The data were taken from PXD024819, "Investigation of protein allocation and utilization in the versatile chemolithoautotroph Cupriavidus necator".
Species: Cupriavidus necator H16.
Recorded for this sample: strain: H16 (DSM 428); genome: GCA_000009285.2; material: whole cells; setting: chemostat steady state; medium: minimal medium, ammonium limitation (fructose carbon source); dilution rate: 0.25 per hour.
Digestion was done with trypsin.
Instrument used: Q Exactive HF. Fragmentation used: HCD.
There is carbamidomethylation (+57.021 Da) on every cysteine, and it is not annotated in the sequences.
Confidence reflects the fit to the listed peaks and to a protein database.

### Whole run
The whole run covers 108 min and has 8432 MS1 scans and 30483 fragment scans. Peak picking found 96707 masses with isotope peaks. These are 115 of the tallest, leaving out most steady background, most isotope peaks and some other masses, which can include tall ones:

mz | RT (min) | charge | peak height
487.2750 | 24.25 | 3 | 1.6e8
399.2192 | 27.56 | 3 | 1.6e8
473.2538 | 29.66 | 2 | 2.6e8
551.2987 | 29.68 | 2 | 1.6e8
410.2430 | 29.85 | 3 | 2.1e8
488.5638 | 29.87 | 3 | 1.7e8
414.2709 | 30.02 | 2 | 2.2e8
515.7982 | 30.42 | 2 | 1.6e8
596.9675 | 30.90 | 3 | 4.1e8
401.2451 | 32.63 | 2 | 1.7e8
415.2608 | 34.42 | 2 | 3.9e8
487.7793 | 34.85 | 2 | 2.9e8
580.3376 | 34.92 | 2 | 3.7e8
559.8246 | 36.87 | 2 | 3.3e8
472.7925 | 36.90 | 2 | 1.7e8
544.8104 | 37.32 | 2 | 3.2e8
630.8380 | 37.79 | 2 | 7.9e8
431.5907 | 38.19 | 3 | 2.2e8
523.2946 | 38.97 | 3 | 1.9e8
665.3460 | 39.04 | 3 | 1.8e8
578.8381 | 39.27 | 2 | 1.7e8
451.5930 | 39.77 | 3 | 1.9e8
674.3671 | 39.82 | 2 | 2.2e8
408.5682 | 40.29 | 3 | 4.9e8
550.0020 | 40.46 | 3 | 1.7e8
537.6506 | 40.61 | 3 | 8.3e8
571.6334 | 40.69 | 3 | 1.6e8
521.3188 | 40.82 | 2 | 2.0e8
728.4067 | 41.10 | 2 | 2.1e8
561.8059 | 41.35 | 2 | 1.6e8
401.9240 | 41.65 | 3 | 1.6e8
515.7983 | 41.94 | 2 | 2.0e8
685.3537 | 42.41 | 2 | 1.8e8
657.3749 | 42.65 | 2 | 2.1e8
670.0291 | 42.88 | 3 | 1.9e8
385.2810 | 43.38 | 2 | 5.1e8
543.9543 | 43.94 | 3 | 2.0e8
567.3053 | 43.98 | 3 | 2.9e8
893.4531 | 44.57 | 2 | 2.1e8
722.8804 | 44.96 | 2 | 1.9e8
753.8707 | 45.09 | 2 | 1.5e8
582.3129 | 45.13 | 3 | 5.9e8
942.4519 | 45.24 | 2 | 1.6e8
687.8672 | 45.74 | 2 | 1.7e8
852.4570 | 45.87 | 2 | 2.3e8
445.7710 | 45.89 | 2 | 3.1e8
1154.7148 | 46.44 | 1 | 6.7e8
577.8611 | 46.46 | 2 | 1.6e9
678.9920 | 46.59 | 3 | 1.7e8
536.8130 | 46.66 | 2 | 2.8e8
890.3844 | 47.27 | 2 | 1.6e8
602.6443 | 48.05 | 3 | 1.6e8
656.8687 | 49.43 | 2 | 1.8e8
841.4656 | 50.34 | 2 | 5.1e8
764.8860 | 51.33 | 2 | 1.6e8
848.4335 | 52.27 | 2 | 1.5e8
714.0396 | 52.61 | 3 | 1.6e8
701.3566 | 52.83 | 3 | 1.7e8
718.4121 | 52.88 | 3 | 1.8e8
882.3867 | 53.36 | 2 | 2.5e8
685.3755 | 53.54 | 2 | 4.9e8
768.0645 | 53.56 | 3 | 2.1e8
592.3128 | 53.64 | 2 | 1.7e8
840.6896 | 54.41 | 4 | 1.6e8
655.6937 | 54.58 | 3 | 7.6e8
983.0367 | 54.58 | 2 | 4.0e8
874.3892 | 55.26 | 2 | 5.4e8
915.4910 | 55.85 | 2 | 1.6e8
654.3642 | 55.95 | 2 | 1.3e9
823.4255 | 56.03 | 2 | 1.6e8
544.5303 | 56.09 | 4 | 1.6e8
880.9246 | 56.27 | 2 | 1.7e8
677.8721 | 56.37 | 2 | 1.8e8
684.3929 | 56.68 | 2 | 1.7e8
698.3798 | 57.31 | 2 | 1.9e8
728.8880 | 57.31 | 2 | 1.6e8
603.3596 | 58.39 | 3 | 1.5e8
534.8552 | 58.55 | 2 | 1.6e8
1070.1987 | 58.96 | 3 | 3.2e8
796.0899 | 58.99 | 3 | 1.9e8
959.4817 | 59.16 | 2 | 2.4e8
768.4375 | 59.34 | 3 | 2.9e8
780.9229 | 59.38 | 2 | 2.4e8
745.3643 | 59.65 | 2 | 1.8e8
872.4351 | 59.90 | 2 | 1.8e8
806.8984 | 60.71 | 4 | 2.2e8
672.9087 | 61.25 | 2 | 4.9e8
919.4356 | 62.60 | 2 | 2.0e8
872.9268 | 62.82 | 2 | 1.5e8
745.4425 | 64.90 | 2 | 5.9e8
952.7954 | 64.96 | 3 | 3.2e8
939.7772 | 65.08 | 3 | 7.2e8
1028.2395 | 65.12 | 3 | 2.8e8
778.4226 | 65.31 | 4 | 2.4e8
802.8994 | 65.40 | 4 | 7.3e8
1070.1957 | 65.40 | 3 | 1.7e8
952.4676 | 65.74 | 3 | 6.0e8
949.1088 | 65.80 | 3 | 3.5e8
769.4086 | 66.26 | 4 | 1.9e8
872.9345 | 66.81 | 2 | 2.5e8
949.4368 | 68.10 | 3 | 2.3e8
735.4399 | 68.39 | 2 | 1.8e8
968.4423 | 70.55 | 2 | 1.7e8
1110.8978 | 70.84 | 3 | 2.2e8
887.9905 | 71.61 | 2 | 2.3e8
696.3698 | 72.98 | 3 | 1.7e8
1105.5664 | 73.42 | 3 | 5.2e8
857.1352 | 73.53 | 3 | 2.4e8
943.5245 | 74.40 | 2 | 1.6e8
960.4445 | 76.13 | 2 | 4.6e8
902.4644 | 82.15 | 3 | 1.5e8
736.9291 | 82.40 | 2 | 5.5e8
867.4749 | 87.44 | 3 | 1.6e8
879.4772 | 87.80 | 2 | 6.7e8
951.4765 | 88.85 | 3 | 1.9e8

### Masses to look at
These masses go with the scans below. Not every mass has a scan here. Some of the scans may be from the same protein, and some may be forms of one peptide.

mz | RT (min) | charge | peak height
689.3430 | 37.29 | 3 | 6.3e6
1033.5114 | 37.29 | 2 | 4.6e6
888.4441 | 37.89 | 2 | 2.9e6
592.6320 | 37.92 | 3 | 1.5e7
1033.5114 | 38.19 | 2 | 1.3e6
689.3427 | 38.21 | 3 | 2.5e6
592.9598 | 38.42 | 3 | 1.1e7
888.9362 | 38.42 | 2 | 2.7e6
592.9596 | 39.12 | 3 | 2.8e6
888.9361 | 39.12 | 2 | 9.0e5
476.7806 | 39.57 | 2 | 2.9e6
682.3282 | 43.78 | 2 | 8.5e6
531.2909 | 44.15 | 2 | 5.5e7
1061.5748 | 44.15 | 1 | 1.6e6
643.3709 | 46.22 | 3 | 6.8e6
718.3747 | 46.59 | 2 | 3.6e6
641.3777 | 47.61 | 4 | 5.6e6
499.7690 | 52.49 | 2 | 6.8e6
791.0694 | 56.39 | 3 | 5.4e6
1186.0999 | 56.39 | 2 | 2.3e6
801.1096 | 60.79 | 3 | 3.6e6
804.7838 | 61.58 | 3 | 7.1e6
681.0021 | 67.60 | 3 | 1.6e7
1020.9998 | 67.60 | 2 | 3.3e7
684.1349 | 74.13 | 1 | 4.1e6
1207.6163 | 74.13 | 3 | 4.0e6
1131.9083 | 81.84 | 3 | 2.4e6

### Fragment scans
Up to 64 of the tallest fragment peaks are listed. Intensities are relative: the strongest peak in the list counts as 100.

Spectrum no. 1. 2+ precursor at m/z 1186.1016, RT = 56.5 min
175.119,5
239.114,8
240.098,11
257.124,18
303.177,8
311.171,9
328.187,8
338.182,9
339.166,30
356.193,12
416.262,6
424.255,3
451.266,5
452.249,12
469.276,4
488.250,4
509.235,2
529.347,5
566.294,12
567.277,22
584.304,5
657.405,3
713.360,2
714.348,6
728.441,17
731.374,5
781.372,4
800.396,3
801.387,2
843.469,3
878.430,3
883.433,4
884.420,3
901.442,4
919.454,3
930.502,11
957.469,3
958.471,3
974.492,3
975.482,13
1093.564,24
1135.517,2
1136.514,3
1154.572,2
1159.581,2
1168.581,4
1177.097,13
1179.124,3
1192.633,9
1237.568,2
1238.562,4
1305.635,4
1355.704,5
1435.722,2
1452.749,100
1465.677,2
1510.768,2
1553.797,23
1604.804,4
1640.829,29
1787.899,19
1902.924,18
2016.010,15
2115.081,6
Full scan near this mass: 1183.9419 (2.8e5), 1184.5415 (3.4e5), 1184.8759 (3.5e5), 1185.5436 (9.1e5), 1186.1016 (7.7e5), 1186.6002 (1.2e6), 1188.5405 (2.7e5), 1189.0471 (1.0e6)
Best match: QQVLDFSTPYVYSDAQLIQR
Match confidence: 99%
Not ruled out: none in contention
From: ABC-type transporter, periplasmic component: PAAT family (H16_A0772, Q0KDK2)
Identified fragments: y1 = 175.12; b2-H2O = 239.11; b2-NH3 = 240.10; b2 = 257.12; y2 = 303.18; internal-VLD = 328.19; b3-H2O = 338.18; b3-NH3 = 339.17; b3 = 356.19; y3 = 416.26; b4-H2O = 451.27; b4-NH3 = 452.25; b4 = 469.28; y4 = 529.35; b5-H2O = 566.29; b5-NH3 = 567.28; b5 = 584.30; y5 = 657.41; b6-H2O = 713.36; b6-NH3 = 714.35; y6 = 728.44; b6 = 731.37; b7-H2O = 800.40; y7 = 843.47; b8-H2O = 901.44; b8 = 919.45; y8 = 930.50; y9 = 1093.56; precursor-H2O 2+ = 1177.10; y10 = 1192.63; y11 = 1355.70; y12-NH3 = 1435.72; y12 = 1452.75; y13 = 1553.80; y14 = 1640.83; y15 = 1787.90; y16 = 1902.92; y17 = 2016.01; y18 = 2115.08

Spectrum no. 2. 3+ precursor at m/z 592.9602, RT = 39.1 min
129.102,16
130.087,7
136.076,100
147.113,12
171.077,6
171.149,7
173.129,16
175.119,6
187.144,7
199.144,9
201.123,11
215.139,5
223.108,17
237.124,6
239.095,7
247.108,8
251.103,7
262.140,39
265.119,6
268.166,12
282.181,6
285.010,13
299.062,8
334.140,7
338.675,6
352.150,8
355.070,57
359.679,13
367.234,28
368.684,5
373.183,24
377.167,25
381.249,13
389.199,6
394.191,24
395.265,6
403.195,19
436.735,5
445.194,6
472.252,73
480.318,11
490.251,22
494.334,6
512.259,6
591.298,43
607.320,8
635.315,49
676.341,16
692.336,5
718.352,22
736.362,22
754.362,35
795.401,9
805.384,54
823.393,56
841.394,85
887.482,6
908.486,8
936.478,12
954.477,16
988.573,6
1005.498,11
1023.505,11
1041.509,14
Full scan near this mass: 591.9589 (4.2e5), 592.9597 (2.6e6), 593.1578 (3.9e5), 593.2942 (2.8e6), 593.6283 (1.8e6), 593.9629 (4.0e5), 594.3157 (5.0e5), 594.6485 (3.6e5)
Best match: RTDVYTSLSYTLN(+0.98)DK
Match confidence: 99%
Not ruled out: none in contention
From: Porin (H16_A3402, Q0K6A1)
Identified fragments: y1-H2O = 129.10; y1-NH3 = 130.09; Imm-Y = 136.08; y1 = 147.11; internal-SL-CO = 173.13; internal-TL-CO = 187.14; internal-SL = 201.12; internal-TL = 215.14; internal-SY-CO = 223.11; internal-YT-CO = 237.12; internal-YT-H2O = 247.11; internal-SY = 251.10; y2 = 262.14; internal-YT = 265.12; internal-YTS-H2O = 334.14; internal-YTS = 352.15; b6-H2O 2+ = 359.68; b6 2+ = 368.68; b3 = 373.18; y3 = 377.17; b7-H2O 2+ = 403.20; internal-TLN(+0.98)D = 445.19; b4 = 472.25; y4 = 490.25; b9 2+ = 512.26; y5 = 591.30; a5 = 607.32; b5 = 635.32; b6-H2O = 718.35; b6 = 736.36; y6 = 754.36; a7 = 795.40; b7-H2O = 805.38; b7 = 823.39; y7 = 841.39; a8 = 908.49; b8 = 936.48; y8 = 954.48; b9-H2O = 1005.50; b9 = 1023.51; y9 = 1041.51

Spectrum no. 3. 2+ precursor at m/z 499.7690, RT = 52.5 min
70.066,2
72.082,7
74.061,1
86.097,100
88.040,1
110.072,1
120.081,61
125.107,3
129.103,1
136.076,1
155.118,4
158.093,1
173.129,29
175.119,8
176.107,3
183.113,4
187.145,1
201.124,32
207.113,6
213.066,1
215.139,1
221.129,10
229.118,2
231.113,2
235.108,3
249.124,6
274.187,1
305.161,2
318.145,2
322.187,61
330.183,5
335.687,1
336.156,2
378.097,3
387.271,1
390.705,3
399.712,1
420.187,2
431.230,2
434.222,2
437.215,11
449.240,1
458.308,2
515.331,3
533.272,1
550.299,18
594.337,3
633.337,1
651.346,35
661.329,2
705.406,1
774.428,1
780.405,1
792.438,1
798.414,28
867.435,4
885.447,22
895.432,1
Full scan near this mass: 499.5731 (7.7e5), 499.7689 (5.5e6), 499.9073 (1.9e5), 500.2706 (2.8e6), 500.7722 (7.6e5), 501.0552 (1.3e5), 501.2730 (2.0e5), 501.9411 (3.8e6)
Best match: LSFTIDFR
Match confidence: 99%
Not ruled out: none in contention
From: UDP-3-O-acyl-N-acetylglucosamine deacetylase (lpxC, Q0K6N1)
Identified fragments: Imm-T = 74.06; Imm-L/I = 86.10; Imm-D = 88.04; Imm-F = 120.08; y1-NH3 = 158.09; a2 = 173.13; y1 = 175.12; b2-H2O = 183.11; internal-TI-CO = 187.15; b2 = 201.12; internal-SF-CO = 207.11; internal-TI = 215.14; internal-FT-CO = 221.13; internal-ID = 229.12; internal-FT-H2O = 231.11; internal-SF = 235.11; internal-FT = 249.12; y2-NH3 = 305.16; internal-SFT-H2O = 318.15; y2 = 322.19; b3-H2O = 330.18; internal-SFT = 336.16; y6-H2O 2+ = 390.71; y6 2+ = 399.71; y3-NH3 = 420.19; b4-H2O = 431.23; y7-H2O 2+ = 434.22; y3 = 437.22; b4 = 449.24; y4-NH3 = 533.27; y4 = 550.30; y5-H2O = 633.34; y5 = 651.35; y6-H2O = 780.41; y6 = 798.41; y7-H2O = 867.44; y7 = 885.45

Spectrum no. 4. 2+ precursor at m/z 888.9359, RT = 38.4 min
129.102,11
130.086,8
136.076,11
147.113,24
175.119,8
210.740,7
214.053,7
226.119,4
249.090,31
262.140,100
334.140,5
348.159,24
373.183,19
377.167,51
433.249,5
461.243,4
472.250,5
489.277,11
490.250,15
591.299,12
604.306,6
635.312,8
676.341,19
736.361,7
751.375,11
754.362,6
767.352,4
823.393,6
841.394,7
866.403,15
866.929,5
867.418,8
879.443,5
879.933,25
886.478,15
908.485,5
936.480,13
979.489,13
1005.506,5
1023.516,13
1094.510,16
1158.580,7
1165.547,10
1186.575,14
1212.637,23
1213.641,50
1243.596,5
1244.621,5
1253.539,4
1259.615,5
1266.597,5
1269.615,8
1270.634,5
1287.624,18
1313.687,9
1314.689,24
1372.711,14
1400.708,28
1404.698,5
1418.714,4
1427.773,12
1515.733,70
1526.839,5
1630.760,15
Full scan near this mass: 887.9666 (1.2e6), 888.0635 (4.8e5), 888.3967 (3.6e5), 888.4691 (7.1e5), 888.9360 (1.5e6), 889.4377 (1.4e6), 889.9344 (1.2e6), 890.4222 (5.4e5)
Same neutral mass as scan 2, in a different charge state. Shared peaks include scan 2's b9, y1, y2, y3, y4, y5, y6 and y7.
Best match: RTDVYTSLSYTLN(+0.98)DK
Match confidence: 99%
Not ruled out: none in contention
From: Porin (H16_A3402, Q0K6A1)
Identified fragments: y1-H2O = 129.10; y1-NH3 = 130.09; Imm-Y = 136.08; y1 = 147.11; y2 = 262.14; b3 = 373.18; y3 = 377.17; b4 = 472.25; y4 = 490.25; y5 = 591.30; b5 = 635.31; b6 = 736.36; y6 = 754.36; b7 = 823.39; y7 = 841.39; precursor-H2O 2+ = 879.93; a8 = 908.49; b8 = 936.48; b9-H2O = 1005.51; b9 = 1023.52; a10 = 1158.58; b10 = 1186.58; b11-H2O = 1269.62; b11 = 1287.62; a12 = 1372.71; b12 = 1400.71; y12 = 1404.70; b13 = 1515.73; b14 = 1630.76

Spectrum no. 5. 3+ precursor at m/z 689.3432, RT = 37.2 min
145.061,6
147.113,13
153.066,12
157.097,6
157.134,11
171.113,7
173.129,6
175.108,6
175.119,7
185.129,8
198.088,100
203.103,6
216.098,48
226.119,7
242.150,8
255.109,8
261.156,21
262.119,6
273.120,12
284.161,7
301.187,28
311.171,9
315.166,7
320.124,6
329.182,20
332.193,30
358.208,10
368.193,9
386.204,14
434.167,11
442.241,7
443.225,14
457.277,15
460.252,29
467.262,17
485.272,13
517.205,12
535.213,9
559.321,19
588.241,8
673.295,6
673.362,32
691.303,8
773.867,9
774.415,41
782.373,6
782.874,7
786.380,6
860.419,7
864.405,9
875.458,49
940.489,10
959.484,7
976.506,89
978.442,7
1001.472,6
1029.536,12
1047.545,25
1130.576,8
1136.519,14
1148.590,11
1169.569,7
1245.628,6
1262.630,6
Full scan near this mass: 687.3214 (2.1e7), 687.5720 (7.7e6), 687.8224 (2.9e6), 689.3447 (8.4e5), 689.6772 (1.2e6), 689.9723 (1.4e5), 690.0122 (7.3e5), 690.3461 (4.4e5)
Best match: GSALGVN(+0.98)GFNTATTTNVQANK
Match confidence: 90%
Not ruled out: none in contention
From: Porin (H16_A3402, Q0K6A1)
Identified fragments: b2 = 145.06; y1 = 147.11; internal-GV = 157.10; internal-AL-CO = 157.13; internal-LG = 171.11; internal-TT-CO = 175.11; internal-AL = 185.13; b3-H2O = 198.09; internal-TT = 203.10; b3 = 216.10; internal-ALG = 242.15; y2 = 261.16; internal-FN = 262.12; a4 = 301.19; b4-H2O = 311.17; y3-NH3 = 315.17; internal-N(+0.98)GF = 320.12; b4 = 329.18; y3 = 332.19; a5 = 358.21; b5-H2O = 368.19; b5 = 386.20; internal-N(+0.98)GFN = 434.17; y4-H2O = 442.24; y4-NH3 = 443.23; a6 = 457.28; y4 = 460.25; b6-H2O = 467.26; b6 = 485.27; y5 = 559.32; y6 = 673.36; y7 = 774.42; y15-H2O 2+ = 782.37; y15-H2O 2+ isotope = 782.87; b9-H2O = 786.38; y17-H2O 2+ = 860.42; y8 = 875.46; y9-NH3 = 959.48; y9 = 976.51; b11-H2O = 1001.47; y10-H2O = 1029.54; y10 = 1047.55; y11-H2O = 1130.58; y11 = 1148.59; y12 = 1262.63

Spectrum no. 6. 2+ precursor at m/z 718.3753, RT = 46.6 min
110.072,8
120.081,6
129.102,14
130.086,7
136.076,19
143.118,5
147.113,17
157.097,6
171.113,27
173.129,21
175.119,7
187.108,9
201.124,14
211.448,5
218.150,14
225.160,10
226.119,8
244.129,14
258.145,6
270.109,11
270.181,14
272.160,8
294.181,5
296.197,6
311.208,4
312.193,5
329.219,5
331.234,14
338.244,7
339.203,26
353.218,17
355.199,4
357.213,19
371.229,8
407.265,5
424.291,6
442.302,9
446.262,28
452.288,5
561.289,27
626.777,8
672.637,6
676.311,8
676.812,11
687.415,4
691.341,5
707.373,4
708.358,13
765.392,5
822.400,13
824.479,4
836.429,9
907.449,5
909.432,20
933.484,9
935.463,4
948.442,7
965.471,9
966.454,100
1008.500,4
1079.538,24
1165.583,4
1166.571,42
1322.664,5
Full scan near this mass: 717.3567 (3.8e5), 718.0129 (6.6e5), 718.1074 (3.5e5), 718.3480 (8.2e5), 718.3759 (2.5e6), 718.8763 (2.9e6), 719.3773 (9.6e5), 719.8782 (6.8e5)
Best match: LGVSLGSNFN(+0.98)DLAK
Match confidence: 98%
Not ruled out: none in contention
From: ABC-type transporter, periplasmic component: PAAT family (H16_A0772, Q0KDK2)
Identified fragments: Imm-F = 120.08; y1-H2O = 129.10; y1-NH3 = 130.09; a2 = 143.12; y1 = 147.11; internal-GV = 157.10; b2 = 171.11; internal-VS = 187.11; y2-NH3 = 201.12; y2 = 218.15; internal-GVS-H2O = 226.12; internal-GVS = 244.13; internal-SLG = 258.15; b3 = 270.18; a4 = 329.22; y3 = 331.23; b4-H2O = 339.20; b4 = 357.21; y4 = 446.26; b5-H2O = 452.29; y5 = 561.29; y6 = 708.36; y7 = 822.40; y8 = 909.43; y9-H2O = 948.44; y9 = 966.45; y10 = 1079.54; y11 = 1166.57; y13 = 1322.66

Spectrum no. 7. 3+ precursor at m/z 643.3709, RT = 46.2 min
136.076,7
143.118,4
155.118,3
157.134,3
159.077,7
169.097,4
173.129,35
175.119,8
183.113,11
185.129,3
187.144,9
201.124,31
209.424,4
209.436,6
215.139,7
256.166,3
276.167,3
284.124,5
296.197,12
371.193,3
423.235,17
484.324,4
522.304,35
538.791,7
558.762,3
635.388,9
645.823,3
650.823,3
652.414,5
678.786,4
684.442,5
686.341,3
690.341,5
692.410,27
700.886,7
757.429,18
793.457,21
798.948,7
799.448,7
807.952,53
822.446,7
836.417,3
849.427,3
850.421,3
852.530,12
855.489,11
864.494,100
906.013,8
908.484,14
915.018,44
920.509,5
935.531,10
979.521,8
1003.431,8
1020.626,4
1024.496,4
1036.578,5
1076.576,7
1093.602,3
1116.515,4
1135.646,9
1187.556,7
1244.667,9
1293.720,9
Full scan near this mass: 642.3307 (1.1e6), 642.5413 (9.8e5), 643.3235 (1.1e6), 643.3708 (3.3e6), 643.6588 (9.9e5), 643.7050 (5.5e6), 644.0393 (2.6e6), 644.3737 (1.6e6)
Best match: VTLTLRPAPADTGIVFTR
Match confidence: 99%
Not ruled out: none in contention
From: UDP-3-O-acyl-N-acetylglucosamine deacetylase (lpxC, Q0K6N1)
Identified fragments: internal-TG = 159.08; internal-PA = 169.10; a2 = 173.13; y1 = 175.12; b2-H2O = 183.11; internal-TL-CO = 187.14; b2 = 201.12; internal-TL = 215.14; y2 = 276.17; internal-PAD = 284.12; b3-H2O = 296.20; y3 = 423.24; internal-LTLR = 484.32; y4 = 522.30; y10 2+ = 538.79; y5 = 635.39; b6 = 684.44; y6 = 692.41; y13 2+ = 700.89; y14 2+ = 757.43; y7 = 793.46; y15-H2O 2+ = 798.95; y15-H2O 2+ isotope = 799.45; y15 2+ = 807.95; b8 = 852.53; y16-H2O 2+ = 855.49; y16 2+ = 864.49; y17-H2O 2+ = 906.01; y8 = 908.48; y17 2+ = 915.02; y9 = 979.52; b10 = 1020.63; y10 = 1076.58; b11 = 1135.65; y12 = 1244.67; b13 = 1293.72

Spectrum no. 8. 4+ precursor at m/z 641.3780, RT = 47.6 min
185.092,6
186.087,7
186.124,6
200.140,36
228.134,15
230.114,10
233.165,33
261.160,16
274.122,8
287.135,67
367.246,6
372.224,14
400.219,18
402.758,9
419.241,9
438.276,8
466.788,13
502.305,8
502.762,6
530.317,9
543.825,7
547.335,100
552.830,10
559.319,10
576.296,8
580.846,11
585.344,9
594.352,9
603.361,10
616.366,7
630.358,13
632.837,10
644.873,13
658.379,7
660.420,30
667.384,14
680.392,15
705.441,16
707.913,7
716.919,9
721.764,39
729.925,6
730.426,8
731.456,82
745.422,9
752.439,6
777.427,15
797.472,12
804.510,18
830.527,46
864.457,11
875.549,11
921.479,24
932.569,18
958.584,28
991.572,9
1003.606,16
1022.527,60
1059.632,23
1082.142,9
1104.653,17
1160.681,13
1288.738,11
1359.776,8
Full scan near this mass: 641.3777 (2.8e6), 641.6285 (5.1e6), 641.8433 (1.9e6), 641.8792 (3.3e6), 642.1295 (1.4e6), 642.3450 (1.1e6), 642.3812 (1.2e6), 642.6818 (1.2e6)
Best match: TANLPLRPGAIVAGATTQVAIPFRK
Match confidence: 99%
Not ruled out: none in contention
From: ABC-type transporter, periplasmic component: PAAT family (H16_A0772, Q0KDK2)
Identified fragments: internal-AN = 186.09; internal-NL-CO = 200.14; internal-NL = 228.13; internal-TQ = 230.11; b3 = 287.14; internal-PLR = 367.25; a4 = 372.22; b4 = 400.22; y9 2+ = 530.32; b11-H2O 2+ = 543.83; y4 = 547.34; b11 2+ = 552.83; y10 2+ = 580.85; y11 2+ = 616.37; y12 2+ = 644.87; y5 = 660.42; y13 2+ = 680.39; y21 3+ = 721.76; y14 2+ = 729.93; y14 2+ isotope = 730.43; y6 = 731.46; b16 2+ = 752.44; y23 3+ = 797.47; y7 = 830.53; y8 = 958.58; b10 = 991.57; y9 = 1059.63; y21 2+ = 1082.14; b11 = 1104.65; y10 = 1160.68; y12 = 1288.74; y13 = 1359.78
Looks chimeric with: LFTGSFAAEIAR, 2+, precursor 641.84. Ions: b2 = 261.16; y5 = 559.32; y6 = 630.36; y7 = 777.43; y8 = 864.46; y9 = 921.48; y10 = 1022.53

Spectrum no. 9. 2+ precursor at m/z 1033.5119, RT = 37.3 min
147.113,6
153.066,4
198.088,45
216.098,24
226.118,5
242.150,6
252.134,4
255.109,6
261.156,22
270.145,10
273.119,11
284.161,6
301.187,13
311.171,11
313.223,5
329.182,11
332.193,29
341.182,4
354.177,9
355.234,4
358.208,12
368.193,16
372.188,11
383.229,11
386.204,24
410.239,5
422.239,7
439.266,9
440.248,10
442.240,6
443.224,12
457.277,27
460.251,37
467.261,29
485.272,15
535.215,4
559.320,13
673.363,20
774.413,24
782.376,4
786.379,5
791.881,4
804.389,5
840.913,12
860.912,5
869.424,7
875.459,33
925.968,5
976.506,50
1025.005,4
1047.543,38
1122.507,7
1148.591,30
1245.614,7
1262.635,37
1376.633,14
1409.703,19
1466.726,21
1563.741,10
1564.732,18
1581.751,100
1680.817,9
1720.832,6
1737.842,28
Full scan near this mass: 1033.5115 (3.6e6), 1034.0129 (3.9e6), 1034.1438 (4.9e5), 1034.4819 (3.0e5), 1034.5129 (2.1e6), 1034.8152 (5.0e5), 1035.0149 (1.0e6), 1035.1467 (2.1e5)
The same neutral mass as scan 5, in a different charge state and at about the same time. Shared peaks include that scan's y5, y6, y7, y8, y9, y10, y11 and y12.
Best match: GSALGVN(+0.98)GFNTATTTNVQANK
Match confidence: 99%
Not ruled out: none in contention
From: Porin (H16_A3402, Q0K6A1)
Identified fragments: y1 = 147.11; b3-H2O = 198.09; b3 = 216.10; internal-ALG = 242.15; y2 = 261.16; a4 = 301.19; b4-H2O = 311.17; b4 = 329.18; y3 = 332.19; a5 = 358.21; b5-H2O = 368.19; b5 = 386.20; y4-H2O = 442.24; y4-NH3 = 443.22; a6 = 457.28; y4 = 460.25; b6-H2O = 467.26; b6 = 485.27; y5 = 559.32; y6 = 673.36; y7 = 774.41; y15-H2O 2+ = 782.38; b9-H2O = 786.38; b9 = 804.39; y16 2+ = 840.91; y17-NH3 2+ = 860.91; y17 2+ = 869.42; y8 = 875.46; y18 2+ = 925.97; y9 = 976.51; precursor-NH3 2+ = 1025.01; y10 = 1047.54; y11 = 1148.59; y12-NH3 = 1245.61; y12 = 1262.64; b15-NH3 = 1376.63; y13 = 1409.70; y14 = 1466.73; y15-H2O = 1563.74; y15-NH3 = 1564.73; y15 = 1581.75; y16 = 1680.82; y17 = 1737.84

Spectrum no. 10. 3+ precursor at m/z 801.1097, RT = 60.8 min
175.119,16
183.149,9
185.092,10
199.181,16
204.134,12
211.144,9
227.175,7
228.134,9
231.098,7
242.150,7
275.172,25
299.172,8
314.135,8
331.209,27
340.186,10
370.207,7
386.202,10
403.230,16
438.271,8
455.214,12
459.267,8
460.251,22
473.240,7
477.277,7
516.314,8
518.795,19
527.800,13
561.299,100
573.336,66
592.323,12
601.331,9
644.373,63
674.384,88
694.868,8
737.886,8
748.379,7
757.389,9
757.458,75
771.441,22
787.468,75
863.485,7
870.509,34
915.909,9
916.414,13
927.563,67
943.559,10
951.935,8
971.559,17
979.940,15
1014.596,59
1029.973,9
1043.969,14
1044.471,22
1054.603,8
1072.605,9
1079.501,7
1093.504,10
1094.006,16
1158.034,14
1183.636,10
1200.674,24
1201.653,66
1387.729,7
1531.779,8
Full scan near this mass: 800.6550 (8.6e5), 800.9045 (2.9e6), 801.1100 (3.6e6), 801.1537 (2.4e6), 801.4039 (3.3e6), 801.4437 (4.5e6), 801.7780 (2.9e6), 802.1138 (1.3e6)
Best match: LGVKPEFVTTEWSGIIAGLQAGK
Match confidence: 99%
Not ruled out: none in contention
From: ABC-type transporter, periplasmic component: PAAT family (H16_A0772, Q0KDK2)
Identified fragments: internal-II-CO = 199.18; y2 = 204.13; internal-II = 227.18; internal-TE = 231.10; internal-LQ = 242.15; y3 = 275.17; internal-GLQ = 299.17; internal-AGLQ = 370.21; y4-NH3 = 386.20; y4 = 403.23; internal-PEFV = 473.24; b9-H2O 2+ = 477.28; y5 = 516.31; b10-H2O 2+ = 527.80; y6 = 573.34; b11-H2O 2+ = 592.32; b11 2+ = 601.33; y7 = 644.37; b13 2+ = 737.89; b14-H2O 2+ = 757.39; y8 = 757.46; b7 = 771.44; b8 = 870.51; y10 = 927.56; a9 = 943.56; b9 = 971.56; y11 = 1014.60; b10-H2O = 1054.60; b10 = 1072.61; b11-H2O = 1183.64; y12 = 1200.67; b11 = 1201.65; b12 = 1387.73; b14 = 1531.78

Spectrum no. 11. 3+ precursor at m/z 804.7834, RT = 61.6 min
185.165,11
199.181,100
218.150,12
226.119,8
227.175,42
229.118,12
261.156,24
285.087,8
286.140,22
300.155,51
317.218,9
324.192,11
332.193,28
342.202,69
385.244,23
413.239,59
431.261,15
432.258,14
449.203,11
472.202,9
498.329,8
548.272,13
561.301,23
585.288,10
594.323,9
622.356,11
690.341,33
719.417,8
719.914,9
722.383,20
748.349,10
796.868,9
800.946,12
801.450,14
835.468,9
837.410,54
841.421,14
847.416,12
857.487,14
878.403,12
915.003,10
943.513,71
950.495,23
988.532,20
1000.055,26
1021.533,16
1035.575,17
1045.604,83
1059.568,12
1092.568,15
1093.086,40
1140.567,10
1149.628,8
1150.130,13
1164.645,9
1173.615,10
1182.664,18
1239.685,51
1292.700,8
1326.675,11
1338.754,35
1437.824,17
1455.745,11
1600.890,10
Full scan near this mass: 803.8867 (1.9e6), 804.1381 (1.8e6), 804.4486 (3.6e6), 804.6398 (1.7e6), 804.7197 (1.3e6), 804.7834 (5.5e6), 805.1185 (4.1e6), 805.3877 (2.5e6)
Best match: ILDAIGDLYVVGHPLIGAYVANK at M+1
Match confidence: 99%
Not ruled out: none in contention
From: UDP-3-O-acyl-N-acetylglucosamine deacetylase (lpxC, Q0K6N1)
Identified fragments: a2 = 199.18; b2 = 227.18; internal-LD = 229.12; y2 = 261.16; internal-IGD = 286.14; internal-LDA = 300.16; b3-H2O = 324.19; y3 = 332.19; b3 = 342.20; a4 = 385.24; b4 = 413.24; y4 = 431.26; internal-GDLY = 449.20; y5 = 594.32; y14 2+ = 719.42; y14 2+ isotope = 719.91; y7 = 722.38; y15 2+ = 800.95; y15 2+ isotope = 801.45; y8 = 835.47; y16 2+ = 857.49; y17 2+ = 915.00; y18 2+ = 943.51; y19 2+ = 1000.06; y20 2+ = 1035.58; y10 = 1045.60; y21 2+ = 1093.09; y22 2+ = 1149.63; y22 2+ isotope = 1150.13; y11 = 1182.66; y12 = 1239.69; y13 = 1338.75; y14 = 1437.82; y15 = 1600.89

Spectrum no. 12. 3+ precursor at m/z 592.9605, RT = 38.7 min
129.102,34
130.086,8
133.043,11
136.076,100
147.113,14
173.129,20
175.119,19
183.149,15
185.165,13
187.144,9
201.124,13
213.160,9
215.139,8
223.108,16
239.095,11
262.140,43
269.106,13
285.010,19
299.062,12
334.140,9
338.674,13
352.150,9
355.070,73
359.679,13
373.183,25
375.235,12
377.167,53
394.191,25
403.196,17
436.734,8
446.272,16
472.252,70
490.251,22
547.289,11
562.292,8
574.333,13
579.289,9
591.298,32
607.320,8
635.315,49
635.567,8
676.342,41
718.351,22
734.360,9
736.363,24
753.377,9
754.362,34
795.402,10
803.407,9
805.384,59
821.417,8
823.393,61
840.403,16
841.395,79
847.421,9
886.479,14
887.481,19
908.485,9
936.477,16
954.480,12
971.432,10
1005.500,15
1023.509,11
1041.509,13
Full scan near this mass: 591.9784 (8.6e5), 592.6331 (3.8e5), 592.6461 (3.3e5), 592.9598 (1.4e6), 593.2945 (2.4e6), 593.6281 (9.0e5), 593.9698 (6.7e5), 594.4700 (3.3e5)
Same precursor as scan 2 and at about the same time. The peaks in common include scan 2's y2, y3, y4, y5, y6, y7, y8 and y9.
Best match: RTDVYTSLSYTLN(+0.98)DK
Match confidence: 99%
Not ruled out: none in contention
From: Porin (H16_A3402, Q0K6A1)
Identified fragments: y1-H2O = 129.10; y1-NH3 = 130.09; Imm-Y = 136.08; y1 = 147.11; internal-SL-CO = 173.13; internal-TL-CO = 187.14; internal-SL = 201.12; internal-TL = 215.14; y2 = 262.14; internal-YTS-H2O = 334.14; internal-YTS = 352.15; b6-H2O 2+ = 359.68; b3 = 373.18; y3 = 377.17; b7-H2O 2+ = 403.20; b4 = 472.25; y4 = 490.25; y5 = 591.30; a5 = 607.32; b5 = 635.32; b6-H2O = 718.35; b6 = 736.36; y6 = 754.36; a7 = 795.40; b7-H2O = 805.38; b7 = 823.39; y7 = 841.40; a8 = 908.49; b8 = 936.48; y8 = 954.48; b9-H2O = 1005.50; b9 = 1023.51; y9 = 1041.51

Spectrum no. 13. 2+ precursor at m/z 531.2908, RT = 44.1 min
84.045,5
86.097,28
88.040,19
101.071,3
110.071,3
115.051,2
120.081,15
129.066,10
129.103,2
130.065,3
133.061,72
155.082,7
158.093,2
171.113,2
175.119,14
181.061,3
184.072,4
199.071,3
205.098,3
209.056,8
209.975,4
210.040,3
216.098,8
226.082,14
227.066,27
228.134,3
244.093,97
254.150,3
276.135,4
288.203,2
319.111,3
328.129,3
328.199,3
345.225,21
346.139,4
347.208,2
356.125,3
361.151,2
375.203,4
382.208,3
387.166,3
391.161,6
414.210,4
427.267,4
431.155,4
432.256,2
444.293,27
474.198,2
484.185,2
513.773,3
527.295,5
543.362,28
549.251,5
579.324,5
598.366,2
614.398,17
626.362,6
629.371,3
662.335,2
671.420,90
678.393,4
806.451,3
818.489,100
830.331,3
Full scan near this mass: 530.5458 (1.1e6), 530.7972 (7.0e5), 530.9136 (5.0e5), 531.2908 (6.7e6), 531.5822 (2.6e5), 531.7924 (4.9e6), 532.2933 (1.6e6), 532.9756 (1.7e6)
Best match: DQFGAVVGLR
Match confidence: 99%
Not ruled out: none in contention
From: Porin (H16_A3402, Q0K6A1)
Identified fragments: Imm-Q-NH3 = 84.05; Imm-L/I = 86.10; a1 = 88.04; Imm-Q = 101.07; Imm-F = 120.08; internal-GA = 129.07; y1-NH3 = 158.09; internal-AV = 171.11; y1 = 175.12; internal-FG = 205.10; a2 = 216.10; b2-H2O = 226.08; b2-NH3 = 227.07; internal-GAV = 228.13; b2 = 244.09; internal-QF = 276.14; y2 = 288.20; y3-NH3 = 328.20; y3 = 345.23; internal-FGAV = 375.20; b3 = 391.16; y4-NH3 = 427.27; b4-NH3 = 431.16; y4 = 444.29; y5 = 543.36; y6 = 614.40; y7 = 671.42; y8 = 818.49

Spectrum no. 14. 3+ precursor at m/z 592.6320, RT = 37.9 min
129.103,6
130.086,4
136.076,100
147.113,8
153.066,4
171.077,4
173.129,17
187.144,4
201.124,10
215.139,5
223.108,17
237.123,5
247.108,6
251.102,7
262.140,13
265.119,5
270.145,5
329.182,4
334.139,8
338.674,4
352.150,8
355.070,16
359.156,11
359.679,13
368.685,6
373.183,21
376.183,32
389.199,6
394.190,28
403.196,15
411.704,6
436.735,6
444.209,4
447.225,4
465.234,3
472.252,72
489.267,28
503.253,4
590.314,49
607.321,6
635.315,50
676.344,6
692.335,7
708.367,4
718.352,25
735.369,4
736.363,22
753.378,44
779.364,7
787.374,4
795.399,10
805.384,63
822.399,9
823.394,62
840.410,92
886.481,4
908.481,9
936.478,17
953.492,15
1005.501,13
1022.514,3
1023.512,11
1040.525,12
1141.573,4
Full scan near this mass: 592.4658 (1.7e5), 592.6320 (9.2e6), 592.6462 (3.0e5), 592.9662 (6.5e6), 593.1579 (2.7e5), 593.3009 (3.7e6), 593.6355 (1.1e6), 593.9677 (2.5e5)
Compared with scan 4, the neutral mass is about 0.98 Da lighter. The peaks in common include scan 4's b4, b5, b6, b7, b8, b9, y1 and y2. Shifted by that mass: that scan's y3 to 376.18, y4 to 489.27, y5 to 590.31, y6 to 753.38, y7 to 840.41.
Best match: RTDVYTSLSYTLNDK
Match confidence: 99%
Not ruled out: none in contention
From: Porin (H16_A3402, Q0K6A1)
Identified fragments: y1-H2O = 129.10; y1-NH3 = 130.09; Imm-Y = 136.08; y1 = 147.11; internal-SL-CO = 173.13; internal-TL-CO = 187.14; internal-SL = 201.12; internal-TL = 215.14; internal-SY-CO = 223.11; internal-YT-CO = 237.12; internal-YT-H2O = 247.11; internal-SY = 251.10; y2 = 262.14; internal-YT = 265.12; internal-TLN = 329.18; internal-YTS-H2O = 334.14; internal-YTS = 352.15; y3-NH3 = 359.16; b6-H2O 2+ = 359.68; b6 2+ = 368.69; b3 = 373.18; y3 = 376.18; b7-H2O 2+ = 403.20; y7-H2O 2+ = 411.70; internal-TLND = 444.21; internal-YTSL = 465.23; b4 = 472.25; y4 = 489.27; b9-H2O 2+ = 503.25; y5 = 590.31; a5 = 607.32; b5 = 635.32; a6 = 708.37; b6-H2O = 718.35; y6-H2O = 735.37; b6 = 736.36; y6 = 753.38; a7 = 795.40; b7-H2O = 805.38; y7-H2O = 822.40; b7 = 823.39; y7 = 840.41; a8 = 908.48; b8 = 936.48; y8 = 953.49; b9-H2O = 1005.50; y9-H2O = 1022.51; b9 = 1023.51; y9 = 1040.53; y10 = 1141.57

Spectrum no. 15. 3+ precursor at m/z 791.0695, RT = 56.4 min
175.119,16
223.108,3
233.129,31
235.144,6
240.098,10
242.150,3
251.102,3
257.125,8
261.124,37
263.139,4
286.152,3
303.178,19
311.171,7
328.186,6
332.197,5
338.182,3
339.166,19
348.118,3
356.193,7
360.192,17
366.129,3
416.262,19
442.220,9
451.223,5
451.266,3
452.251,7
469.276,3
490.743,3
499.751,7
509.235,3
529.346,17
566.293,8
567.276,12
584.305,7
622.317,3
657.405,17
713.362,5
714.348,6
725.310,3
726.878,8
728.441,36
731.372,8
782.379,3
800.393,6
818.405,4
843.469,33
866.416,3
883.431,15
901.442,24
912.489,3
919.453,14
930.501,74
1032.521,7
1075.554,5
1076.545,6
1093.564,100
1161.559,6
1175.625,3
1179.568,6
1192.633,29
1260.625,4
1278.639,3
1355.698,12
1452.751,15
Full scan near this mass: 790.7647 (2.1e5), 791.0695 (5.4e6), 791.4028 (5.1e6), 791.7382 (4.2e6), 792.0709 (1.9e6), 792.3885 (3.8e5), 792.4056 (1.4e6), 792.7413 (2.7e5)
The same neutral mass as scan 1, in a different charge state and at about the same time. Shared peaks include that scan's y5, y6, y7, y8, y9, y10, y11 and y12.
Best match: QQVLDFSTPYVYSDAQLIQR
Match confidence: 99%
Not ruled out: none in contention
From: ABC-type transporter, periplasmic component: PAAT family (H16_A0772, Q0KDK2)
Identified fragments: y1 = 175.12; internal-YS-CO = 223.11; internal-PY-CO = 233.13; internal-YV-CO = 235.14; b2-NH3 = 240.10; internal-QL = 242.15; internal-YS = 251.10; b2 = 257.13; internal-PY = 261.12; internal-YV = 263.14; y2-NH3 = 286.15; y2 = 303.18; internal-VLD = 328.19; b3-H2O = 338.18; b3-NH3 = 339.17; internal-YSD-H2O = 348.12; b3 = 356.19; internal-PYV = 360.19; internal-YSD = 366.13; y3 = 416.26; b4-H2O = 451.27; b4-NH3 = 452.25; b4 = 469.28; y4 = 529.35; b5-H2O = 566.29; b5-NH3 = 567.28; b5 = 584.31; y5 = 657.41; b6-H2O = 713.36; b6-NH3 = 714.35; internal-PYVYSD = 725.31; y12 2+ = 726.88; y6 = 728.44; b6 = 731.37; b7-H2O = 800.39; b7 = 818.41; y7 = 843.47; b8-H2O = 901.44; y8-H2O = 912.49; b8 = 919.45; y8 = 930.50; y9-H2O = 1075.55; y9-NH3 = 1076.55; y9 = 1093.56; b10-H2O = 1161.56; b10 = 1179.57; y10 = 1192.63; b11-H2O = 1260.63; b11 = 1278.64; y11 = 1355.70; y12 = 1452.75

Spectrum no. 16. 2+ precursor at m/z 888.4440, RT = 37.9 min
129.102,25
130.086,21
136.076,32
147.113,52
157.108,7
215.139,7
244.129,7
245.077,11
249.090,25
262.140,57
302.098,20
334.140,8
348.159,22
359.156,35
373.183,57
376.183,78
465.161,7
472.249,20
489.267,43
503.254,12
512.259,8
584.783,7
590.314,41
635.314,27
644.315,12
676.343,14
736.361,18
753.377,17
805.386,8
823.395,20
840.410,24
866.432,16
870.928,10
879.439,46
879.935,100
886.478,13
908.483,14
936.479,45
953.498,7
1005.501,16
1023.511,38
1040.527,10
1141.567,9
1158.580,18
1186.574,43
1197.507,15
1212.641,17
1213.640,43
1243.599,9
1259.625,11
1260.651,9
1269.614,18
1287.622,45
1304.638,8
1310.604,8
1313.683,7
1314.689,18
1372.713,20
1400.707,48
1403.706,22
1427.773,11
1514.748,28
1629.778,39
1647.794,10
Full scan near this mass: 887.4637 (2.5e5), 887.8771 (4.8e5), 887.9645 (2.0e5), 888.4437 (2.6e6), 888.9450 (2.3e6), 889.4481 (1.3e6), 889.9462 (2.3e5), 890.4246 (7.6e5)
Same neutral mass as scan 14, at another charge and at about the same time. Shared peaks include scan 14's y3, y4, y5, y6, y7, y8, y9 and y10.
Best match: RTDVYTSLSYTLNDK
Match confidence: 99%
Not ruled out: none in contention
From: Porin (H16_A3402, Q0K6A1)
Identified fragments: y1-H2O = 129.10; y1-NH3 = 130.09; Imm-Y = 136.08; y1 = 147.11; internal-TL = 215.14; y2-H2O = 244.13; y2 = 262.14; y3-NH3 = 359.16; b3 = 373.18; y3 = 376.18; b4 = 472.25; y4 = 489.27; b9-H2O 2+ = 503.25; b9 2+ = 512.26; b10-H2O 2+ = 584.78; y5 = 590.31; b5 = 635.31; b11 2+ = 644.32; b6 = 736.36; y6 = 753.38; b7-H2O = 805.39; b7 = 823.40; y7 = 840.41; precursor-H2O 2+ = 879.44; precursor-NH3 2+ = 879.94; a8 = 908.48; b8 = 936.48; y8 = 953.50; b9-H2O = 1005.50; b9 = 1023.51; y9 = 1040.53; y10 = 1141.57; a10 = 1158.58; b10 = 1186.57; a11 = 1259.63; b11-H2O = 1269.61; b11 = 1287.62; y11 = 1304.64; a12 = 1372.71; b12 = 1400.71; y12 = 1403.71; b13 = 1514.75; b14 = 1629.78
Looks chimeric with: TM(+15.99)VITPTQPLPPGSYR, 2+, precursor 887.47. Ions: b2 = 249.09; b3 = 348.16; y6 = 676.34; y8 = 886.48; y11 = 1212.64; y12 = 1313.68

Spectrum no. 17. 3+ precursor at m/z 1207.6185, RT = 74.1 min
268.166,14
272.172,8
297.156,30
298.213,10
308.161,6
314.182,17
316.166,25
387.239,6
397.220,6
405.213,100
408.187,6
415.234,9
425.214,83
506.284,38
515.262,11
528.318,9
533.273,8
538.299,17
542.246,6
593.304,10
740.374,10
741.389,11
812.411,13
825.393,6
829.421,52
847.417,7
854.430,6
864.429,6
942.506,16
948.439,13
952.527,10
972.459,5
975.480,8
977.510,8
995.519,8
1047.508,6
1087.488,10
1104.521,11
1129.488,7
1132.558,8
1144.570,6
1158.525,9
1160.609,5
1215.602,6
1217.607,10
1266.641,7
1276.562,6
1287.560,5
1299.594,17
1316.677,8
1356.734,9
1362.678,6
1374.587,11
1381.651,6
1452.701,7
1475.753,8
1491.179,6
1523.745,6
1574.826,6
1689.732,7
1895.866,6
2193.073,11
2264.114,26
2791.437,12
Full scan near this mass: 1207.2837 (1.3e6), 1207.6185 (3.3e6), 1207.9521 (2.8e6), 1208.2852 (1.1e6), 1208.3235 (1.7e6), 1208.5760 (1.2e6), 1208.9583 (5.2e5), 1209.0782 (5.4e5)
Best match: ALLADQEAYELVTFDRVEEAPVAFLPQAQPAFA at M+1
Match confidence: 90%
Not ruled out: none in contention
From: UDP-3-O-acyl-N-acetylglucosamine deacetylase (lpxC, Q0K6N1)
Identified fragments: internal-APV = 268.17; internal-PQA = 297.16; b3 = 298.21; y3 = 308.16; internal-PAF = 316.17; y4 = 405.21; internal-PVAF = 415.23; internal-PQAQ = 425.21; internal-PVAFL = 528.32; y5 = 533.27; internal-PQAQPA = 593.30; b8 = 812.41; y8 = 829.42; y9 = 942.51; b9 = 975.48; b10-NH3 = 1087.49; b10 = 1104.52; b20 2+ = 1132.56; y11 = 1160.61; b11 = 1217.61; b12 = 1316.68; y13 = 1356.73; b19 = 2193.07; b20 = 2264.11; b25 = 2791.44

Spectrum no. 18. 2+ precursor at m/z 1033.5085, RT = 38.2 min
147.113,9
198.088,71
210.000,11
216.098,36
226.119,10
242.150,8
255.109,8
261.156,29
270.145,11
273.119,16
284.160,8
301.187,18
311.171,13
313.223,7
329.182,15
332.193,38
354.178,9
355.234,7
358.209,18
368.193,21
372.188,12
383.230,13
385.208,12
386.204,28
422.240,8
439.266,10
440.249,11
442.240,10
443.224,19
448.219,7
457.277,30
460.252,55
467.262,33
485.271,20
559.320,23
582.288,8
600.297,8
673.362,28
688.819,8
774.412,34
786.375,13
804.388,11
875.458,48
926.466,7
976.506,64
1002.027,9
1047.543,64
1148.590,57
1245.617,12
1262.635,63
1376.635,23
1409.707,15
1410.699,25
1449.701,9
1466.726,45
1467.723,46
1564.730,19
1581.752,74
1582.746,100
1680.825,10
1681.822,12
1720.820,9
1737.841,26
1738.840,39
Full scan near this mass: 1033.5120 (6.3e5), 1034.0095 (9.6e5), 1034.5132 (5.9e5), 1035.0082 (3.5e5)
The same neutral mass as scan 5, in a different charge state. Shared peaks include scan 5's y5, y6, y7, y8, y9, y10, y11 and y12.
Best match: GSALGVN(+0.98)GFNTATTTNVQANK
Match confidence: 98%
Not ruled out: none in contention
From: Porin (H16_A3402, Q0K6A1)
Identified fragments: y1 = 147.11; b3-H2O = 198.09; b3 = 216.10; internal-ALG = 242.15; y2 = 261.16; a4 = 301.19; b4-H2O = 311.17; b4 = 329.18; y3 = 332.19; a5 = 358.21; b5-H2O = 368.19; internal-LGVN(+0.98) = 385.21; b5 = 386.20; y4-H2O = 442.24; y4-NH3 = 443.22; a6 = 457.28; y4 = 460.25; b6-H2O = 467.26; b6 = 485.27; y5 = 559.32; b7-H2O = 582.29; b7 = 600.30; y6 = 673.36; y7 = 774.41; b9-H2O = 786.38; b9 = 804.39; y8 = 875.46; y9 = 976.51; y10 = 1047.54; y11 = 1148.59; y12-NH3 = 1245.62; y12 = 1262.64; b15-NH3 = 1376.64; y13 = 1409.71; y13 isotope = 1410.70; y14-NH3 = 1449.70; y14 = 1466.73; y14 isotope = 1467.72; y15-NH3 = 1564.73; y15 = 1581.75; y15 isotope = 1582.75; y16 = 1680.83; y16 isotope = 1681.82; y17-NH3 = 1720.82; y17 = 1737.84; y17 isotope = 1738.84

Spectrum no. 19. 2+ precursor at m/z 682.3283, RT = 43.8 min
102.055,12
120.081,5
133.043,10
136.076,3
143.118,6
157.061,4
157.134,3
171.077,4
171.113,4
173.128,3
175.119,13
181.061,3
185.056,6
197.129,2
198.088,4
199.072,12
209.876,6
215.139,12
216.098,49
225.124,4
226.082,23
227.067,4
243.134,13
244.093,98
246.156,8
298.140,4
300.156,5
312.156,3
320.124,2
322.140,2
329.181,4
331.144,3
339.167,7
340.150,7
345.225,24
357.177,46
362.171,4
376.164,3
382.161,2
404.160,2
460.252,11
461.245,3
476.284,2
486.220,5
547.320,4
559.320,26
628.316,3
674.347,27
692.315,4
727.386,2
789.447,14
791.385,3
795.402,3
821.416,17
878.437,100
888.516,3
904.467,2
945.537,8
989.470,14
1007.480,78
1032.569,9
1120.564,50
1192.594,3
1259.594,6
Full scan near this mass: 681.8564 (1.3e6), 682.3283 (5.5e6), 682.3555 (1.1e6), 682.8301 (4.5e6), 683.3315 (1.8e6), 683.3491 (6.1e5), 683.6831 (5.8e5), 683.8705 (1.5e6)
Best match: NELEGFDVDVAR
Match confidence: 99%
Not ruled out: none in contention
From: ABC-type transporter, periplasmic component: PAAT family (H16_A0772, Q0KDK2)
Identified fragments: Imm-E = 102.06; Imm-F = 120.08; internal-VA-CO = 143.12; internal-VA = 171.11; y1 = 175.12; internal-EL-CO = 215.14; a2 = 216.10; internal-EL-H2O = 225.12; b2-H2O = 226.08; b2-NH3 = 227.07; internal-EL = 243.13; b2 = 244.09; y2 = 246.16; internal-LEG = 300.16; internal-GFD = 320.12; a3 = 329.18; b3-H2O = 339.17; b3-NH3 = 340.15; y3 = 345.23; b3 = 357.18; internal-FDV = 362.17; y4 = 460.25; b4 = 486.22; y5 = 559.32; y6 = 674.35; y7 = 821.42; y8 = 878.44; y9-H2O = 989.47; y9 = 1007.48; y10 = 1120.56

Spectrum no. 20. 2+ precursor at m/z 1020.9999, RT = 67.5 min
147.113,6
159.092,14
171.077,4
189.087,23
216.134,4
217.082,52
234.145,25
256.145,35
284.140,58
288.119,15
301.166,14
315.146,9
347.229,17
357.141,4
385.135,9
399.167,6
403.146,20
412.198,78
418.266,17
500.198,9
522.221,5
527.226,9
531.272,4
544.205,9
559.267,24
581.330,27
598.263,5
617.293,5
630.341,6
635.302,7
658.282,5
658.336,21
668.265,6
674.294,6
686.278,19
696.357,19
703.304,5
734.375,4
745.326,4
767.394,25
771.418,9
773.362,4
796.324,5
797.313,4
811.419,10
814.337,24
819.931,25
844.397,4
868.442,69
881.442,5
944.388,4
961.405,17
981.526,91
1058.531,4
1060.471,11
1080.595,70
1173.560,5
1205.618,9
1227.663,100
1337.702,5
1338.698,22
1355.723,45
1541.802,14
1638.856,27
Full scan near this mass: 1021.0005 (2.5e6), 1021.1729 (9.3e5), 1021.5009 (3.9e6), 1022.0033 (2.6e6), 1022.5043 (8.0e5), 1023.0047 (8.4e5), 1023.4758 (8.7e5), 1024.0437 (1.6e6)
Best match: SEADPWQFVITADYALSK
Match confidence: 99%
Not ruled out: none in contention
From: Porin (H16_A3402, Q0K6A1)
Identified fragments: y1 = 147.11; Imm-W = 159.09; a2 = 189.09; y2-H2O = 216.13; b2 = 217.08; y2 = 234.15; internal-PW-CO = 256.15; internal-PW = 284.14; b3 = 288.12; internal-WQ = 315.15; y3 = 347.23; b4-H2O = 385.14; internal-DPW = 399.17; b4 = 403.15; internal-PWQ = 412.20; y4 = 418.27; b5 = 500.20; internal-DPWQ = 527.23; internal-PWQF = 559.27; y5 = 581.33; a6 = 658.28; internal-PWQFV = 658.34; b6-H2O = 668.27; b6 = 686.28; y6 = 696.36; y7 = 767.39; internal-PWQFVI = 771.42; b7-H2O = 796.32; b7-NH3 = 797.31; y14-NH3 2+ = 811.42; b7 = 814.34; y14 2+ = 819.93; y8 = 868.44; b8-NH3 = 944.39; b8 = 961.41; y9 = 981.53; b9 = 1060.47; y10 = 1080.60; b10 = 1173.56; y11 = 1227.66; y12-H2O = 1337.70; y12-NH3 = 1338.70; y12 = 1355.72; y13 = 1541.80; y14 = 1638.86

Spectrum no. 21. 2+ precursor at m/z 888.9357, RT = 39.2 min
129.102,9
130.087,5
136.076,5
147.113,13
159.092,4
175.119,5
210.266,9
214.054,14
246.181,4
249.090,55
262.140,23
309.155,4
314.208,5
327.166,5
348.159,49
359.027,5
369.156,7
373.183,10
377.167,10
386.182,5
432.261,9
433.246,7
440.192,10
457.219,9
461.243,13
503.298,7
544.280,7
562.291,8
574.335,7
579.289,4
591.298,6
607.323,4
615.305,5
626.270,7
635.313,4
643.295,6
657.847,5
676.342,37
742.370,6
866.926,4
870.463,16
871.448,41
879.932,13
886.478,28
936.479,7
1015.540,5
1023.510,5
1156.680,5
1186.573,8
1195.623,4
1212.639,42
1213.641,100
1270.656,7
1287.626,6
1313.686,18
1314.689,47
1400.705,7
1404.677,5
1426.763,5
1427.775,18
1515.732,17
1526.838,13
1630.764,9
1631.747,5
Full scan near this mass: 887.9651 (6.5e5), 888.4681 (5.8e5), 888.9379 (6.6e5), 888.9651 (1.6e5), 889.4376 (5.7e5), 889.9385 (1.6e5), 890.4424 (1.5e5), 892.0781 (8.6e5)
Same precursor as scan 4. Recurring here: scan 4's b12, b13, b14, y1, y2, y3, y5 and y12.
Best match: RTDVYTSLSYTLN(+0.98)DK
Match confidence: 99%
Not ruled out: none in contention
From: Porin (H16_A3402, Q0K6A1)
Identified fragments: y1-H2O = 129.10; y1-NH3 = 130.09; Imm-Y = 136.08; y1 = 147.11; y2 = 262.14; b3 = 373.18; y3 = 377.17; y5 = 591.30; a5 = 607.32; b5 = 635.31; precursor-H2O 2+ = 879.93; b8 = 936.48; b9 = 1023.51; b10 = 1186.57; b11 = 1287.63; b12 = 1400.71; y12 = 1404.68; b13 = 1515.73; b14 = 1630.76

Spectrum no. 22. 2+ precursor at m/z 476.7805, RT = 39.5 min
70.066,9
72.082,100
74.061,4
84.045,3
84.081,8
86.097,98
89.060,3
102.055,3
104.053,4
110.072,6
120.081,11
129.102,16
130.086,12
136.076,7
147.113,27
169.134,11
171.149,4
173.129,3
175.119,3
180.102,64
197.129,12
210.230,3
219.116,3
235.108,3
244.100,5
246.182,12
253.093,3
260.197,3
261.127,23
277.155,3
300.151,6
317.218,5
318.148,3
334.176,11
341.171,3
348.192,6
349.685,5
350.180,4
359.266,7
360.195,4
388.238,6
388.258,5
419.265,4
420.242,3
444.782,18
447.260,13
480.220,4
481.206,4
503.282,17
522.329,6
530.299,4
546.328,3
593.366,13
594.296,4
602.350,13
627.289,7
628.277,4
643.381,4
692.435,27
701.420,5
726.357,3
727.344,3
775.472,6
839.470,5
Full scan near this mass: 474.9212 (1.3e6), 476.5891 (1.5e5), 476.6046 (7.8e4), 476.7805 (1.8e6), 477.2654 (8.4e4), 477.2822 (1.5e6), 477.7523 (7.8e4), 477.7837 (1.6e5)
Best match: LM(+15.99)VAYLVK
Match confidence: 99%
Not ruled out: none in contention
From: ABC-type transporter, periplasmic component: PAAT family (H16_A0772, Q0KDK2)
Identified fragments: Imm-V = 72.08; Imm-K-NH3 = 84.08; Imm-L/I = 86.10; Imm-M = 104.05; y1-H2O = 129.10; y1-NH3 = 130.09; Imm-Y = 136.08; y1 = 147.11; b2-CH4SO = 197.13; internal-AY = 235.11; y2 = 246.18; b2 = 261.13; internal-YL = 277.16; internal-M(+15.99)VA = 318.15; internal-VAY = 334.18; internal-AYL = 348.19; y3 = 359.27; b3 = 360.20; y7-CH4SO 2+ = 388.24; y7 2+ = 420.24; precursor-CH4SO 2+ = 444.78; internal-VAYL = 447.26; y4 = 522.33; b5-CH4SO = 530.30; y5 = 593.37; b5 = 594.30; b6-CH4SO = 643.38; y6 = 692.44; y7-CH4SO = 775.47; y7 = 839.47

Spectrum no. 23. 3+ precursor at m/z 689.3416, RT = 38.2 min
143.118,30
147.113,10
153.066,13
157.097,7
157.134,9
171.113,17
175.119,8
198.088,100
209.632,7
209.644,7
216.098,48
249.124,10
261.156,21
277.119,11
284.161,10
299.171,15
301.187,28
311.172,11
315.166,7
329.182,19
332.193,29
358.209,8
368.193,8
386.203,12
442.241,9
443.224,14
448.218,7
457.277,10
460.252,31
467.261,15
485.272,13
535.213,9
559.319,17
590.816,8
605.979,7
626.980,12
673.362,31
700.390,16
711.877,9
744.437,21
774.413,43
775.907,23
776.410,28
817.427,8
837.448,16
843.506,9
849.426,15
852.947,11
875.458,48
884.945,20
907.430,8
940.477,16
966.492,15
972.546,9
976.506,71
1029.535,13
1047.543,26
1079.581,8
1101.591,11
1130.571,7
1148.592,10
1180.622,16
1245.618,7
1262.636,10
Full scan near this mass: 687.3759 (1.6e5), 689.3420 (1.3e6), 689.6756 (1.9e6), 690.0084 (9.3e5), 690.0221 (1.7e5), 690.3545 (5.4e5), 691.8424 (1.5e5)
Same neutral mass as scan 18, in a different charge state and at about the same time. Recurring here: that scan's y5, y6, y7, y8, y9, y10, y11 and y12.
Best match: GSALGVN(+0.98)GFNTATTTNVQANK
Match confidence: 90%
Not ruled out: none in contention
From: Porin (H16_A3402, Q0K6A1)
Identified fragments: internal-LG-CO = 143.12; y1 = 147.11; internal-GV = 157.10; internal-LG = 171.11; b3-H2O = 198.09; b3 = 216.10; y2 = 261.16; internal-VQA = 299.17; a4 = 301.19; b4-H2O = 311.17; y3-NH3 = 315.17; b4 = 329.18; y3 = 332.19; a5 = 358.21; b5-H2O = 368.19; b5 = 386.20; y4-H2O = 442.24; y4-NH3 = 443.22; a6 = 457.28; y4 = 460.25; b6-H2O = 467.26; b6 = 485.27; y5 = 559.32; y6 = 673.36; y7 = 774.41; y8 = 875.46; y9 = 976.51; y10-H2O = 1029.54; y10 = 1047.54; y11-H2O = 1130.57; y11 = 1148.59; y12-NH3 = 1245.62; y12 = 1262.64

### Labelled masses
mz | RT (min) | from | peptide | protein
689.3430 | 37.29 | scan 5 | GSALGVN(+0.98)GFNTATTTNVQANK | Porin (Q0K6A1)
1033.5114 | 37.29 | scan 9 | GSALGVN(+0.98)GFNTATTTNVQANK | Porin (Q0K6A1)
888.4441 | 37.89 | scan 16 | RTDVYTSLSYTLNDK | Porin (Q0K6A1)
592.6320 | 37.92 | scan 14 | RTDVYTSLSYTLNDK | Porin (Q0K6A1)
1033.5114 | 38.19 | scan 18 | GSALGVN(+0.98)GFNTATTTNVQANK | Porin (Q0K6A1)
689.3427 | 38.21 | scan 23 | GSALGVN(+0.98)GFNTATTTNVQANK | Porin (Q0K6A1)
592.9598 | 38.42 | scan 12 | RTDVYTSLSYTLN(+0.98)DK | Porin (Q0K6A1)
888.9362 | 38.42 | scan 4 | RTDVYTSLSYTLN(+0.98)DK | Porin (Q0K6A1)
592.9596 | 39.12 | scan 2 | RTDVYTSLSYTLN(+0.98)DK | Porin (Q0K6A1)
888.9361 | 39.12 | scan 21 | RTDVYTSLSYTLN(+0.98)DK | Porin (Q0K6A1)
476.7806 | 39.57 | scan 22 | LM(+15.99)VAYLVK | ABC-type transporter, periplasmic component: PAAT family (Q0KDK2)
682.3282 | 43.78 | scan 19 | NELEGFDVDVAR | ABC-type transporter, periplasmic component: PAAT family (Q0KDK2)
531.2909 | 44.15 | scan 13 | DQFGAVVGLR | Porin (Q0K6A1)
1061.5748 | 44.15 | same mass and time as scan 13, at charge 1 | DQFGAVVGLR | Porin (Q0K6A1)
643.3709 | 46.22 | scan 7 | VTLTLRPAPADTGIVFTR | lpxC
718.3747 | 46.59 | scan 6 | LGVSLGSNFN(+0.98)DLAK | ABC-type transporter, periplasmic component: PAAT family (Q0KDK2)
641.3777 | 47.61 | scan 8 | TANLPLRPGAIVAGATTQVAIPFRK | ABC-type transporter, periplasmic component: PAAT family (Q0KDK2)
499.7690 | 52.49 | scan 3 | LSFTIDFR | lpxC
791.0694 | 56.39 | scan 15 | QQVLDFSTPYVYSDAQLIQR | ABC-type transporter, periplasmic component: PAAT family (Q0KDK2)
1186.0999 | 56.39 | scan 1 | QQVLDFSTPYVYSDAQLIQR | ABC-type transporter, periplasmic component: PAAT family (Q0KDK2)
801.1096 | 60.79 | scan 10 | LGVKPEFVTTEWSGIIAGLQAGK | ABC-type transporter, periplasmic component: PAAT family (Q0KDK2)
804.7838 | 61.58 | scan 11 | ILDAIGDLYVVGHPLIGAYVANK at M+1 | lpxC
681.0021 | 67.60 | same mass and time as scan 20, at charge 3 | SEADPWQFVITADYALSK | Porin (Q0K6A1)
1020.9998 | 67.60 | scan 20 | SEADPWQFVITADYALSK | Porin (Q0K6A1)
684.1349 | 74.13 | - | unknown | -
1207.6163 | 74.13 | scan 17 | ALLADQEAYELVTFDRVEEAPVAFLPQAQPAFA at M+1 | lpxC
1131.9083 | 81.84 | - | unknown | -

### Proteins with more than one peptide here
- Scans 1, 6, 8, 10, 15, 19 and 22: 6 peptides of ABC-type transporter, periplasmic component: PAAT family (H16_A0772, Q0KDK2). These scans cover residues 61-72, 78-100, 115-134, 152-165 and 198-230 of its 273 residues.
- Scans 2, 4, 5, 9, 12, 13, 14, 16, 18, 20, 21 and 23: 4 peptides of Porin (H16_A3402, Q0K6A1). These scans cover residues 324-387 of its 390 residues.
- Scans 3, 7, 11 and 17: 4 peptides of UDP-3-O-acyl-N-acetylglucosamine deacetylase (lpxC, Q0K6N1). These scans cover residues 24-41, 154-161, 239-261 and 273-305 of its 305 residues.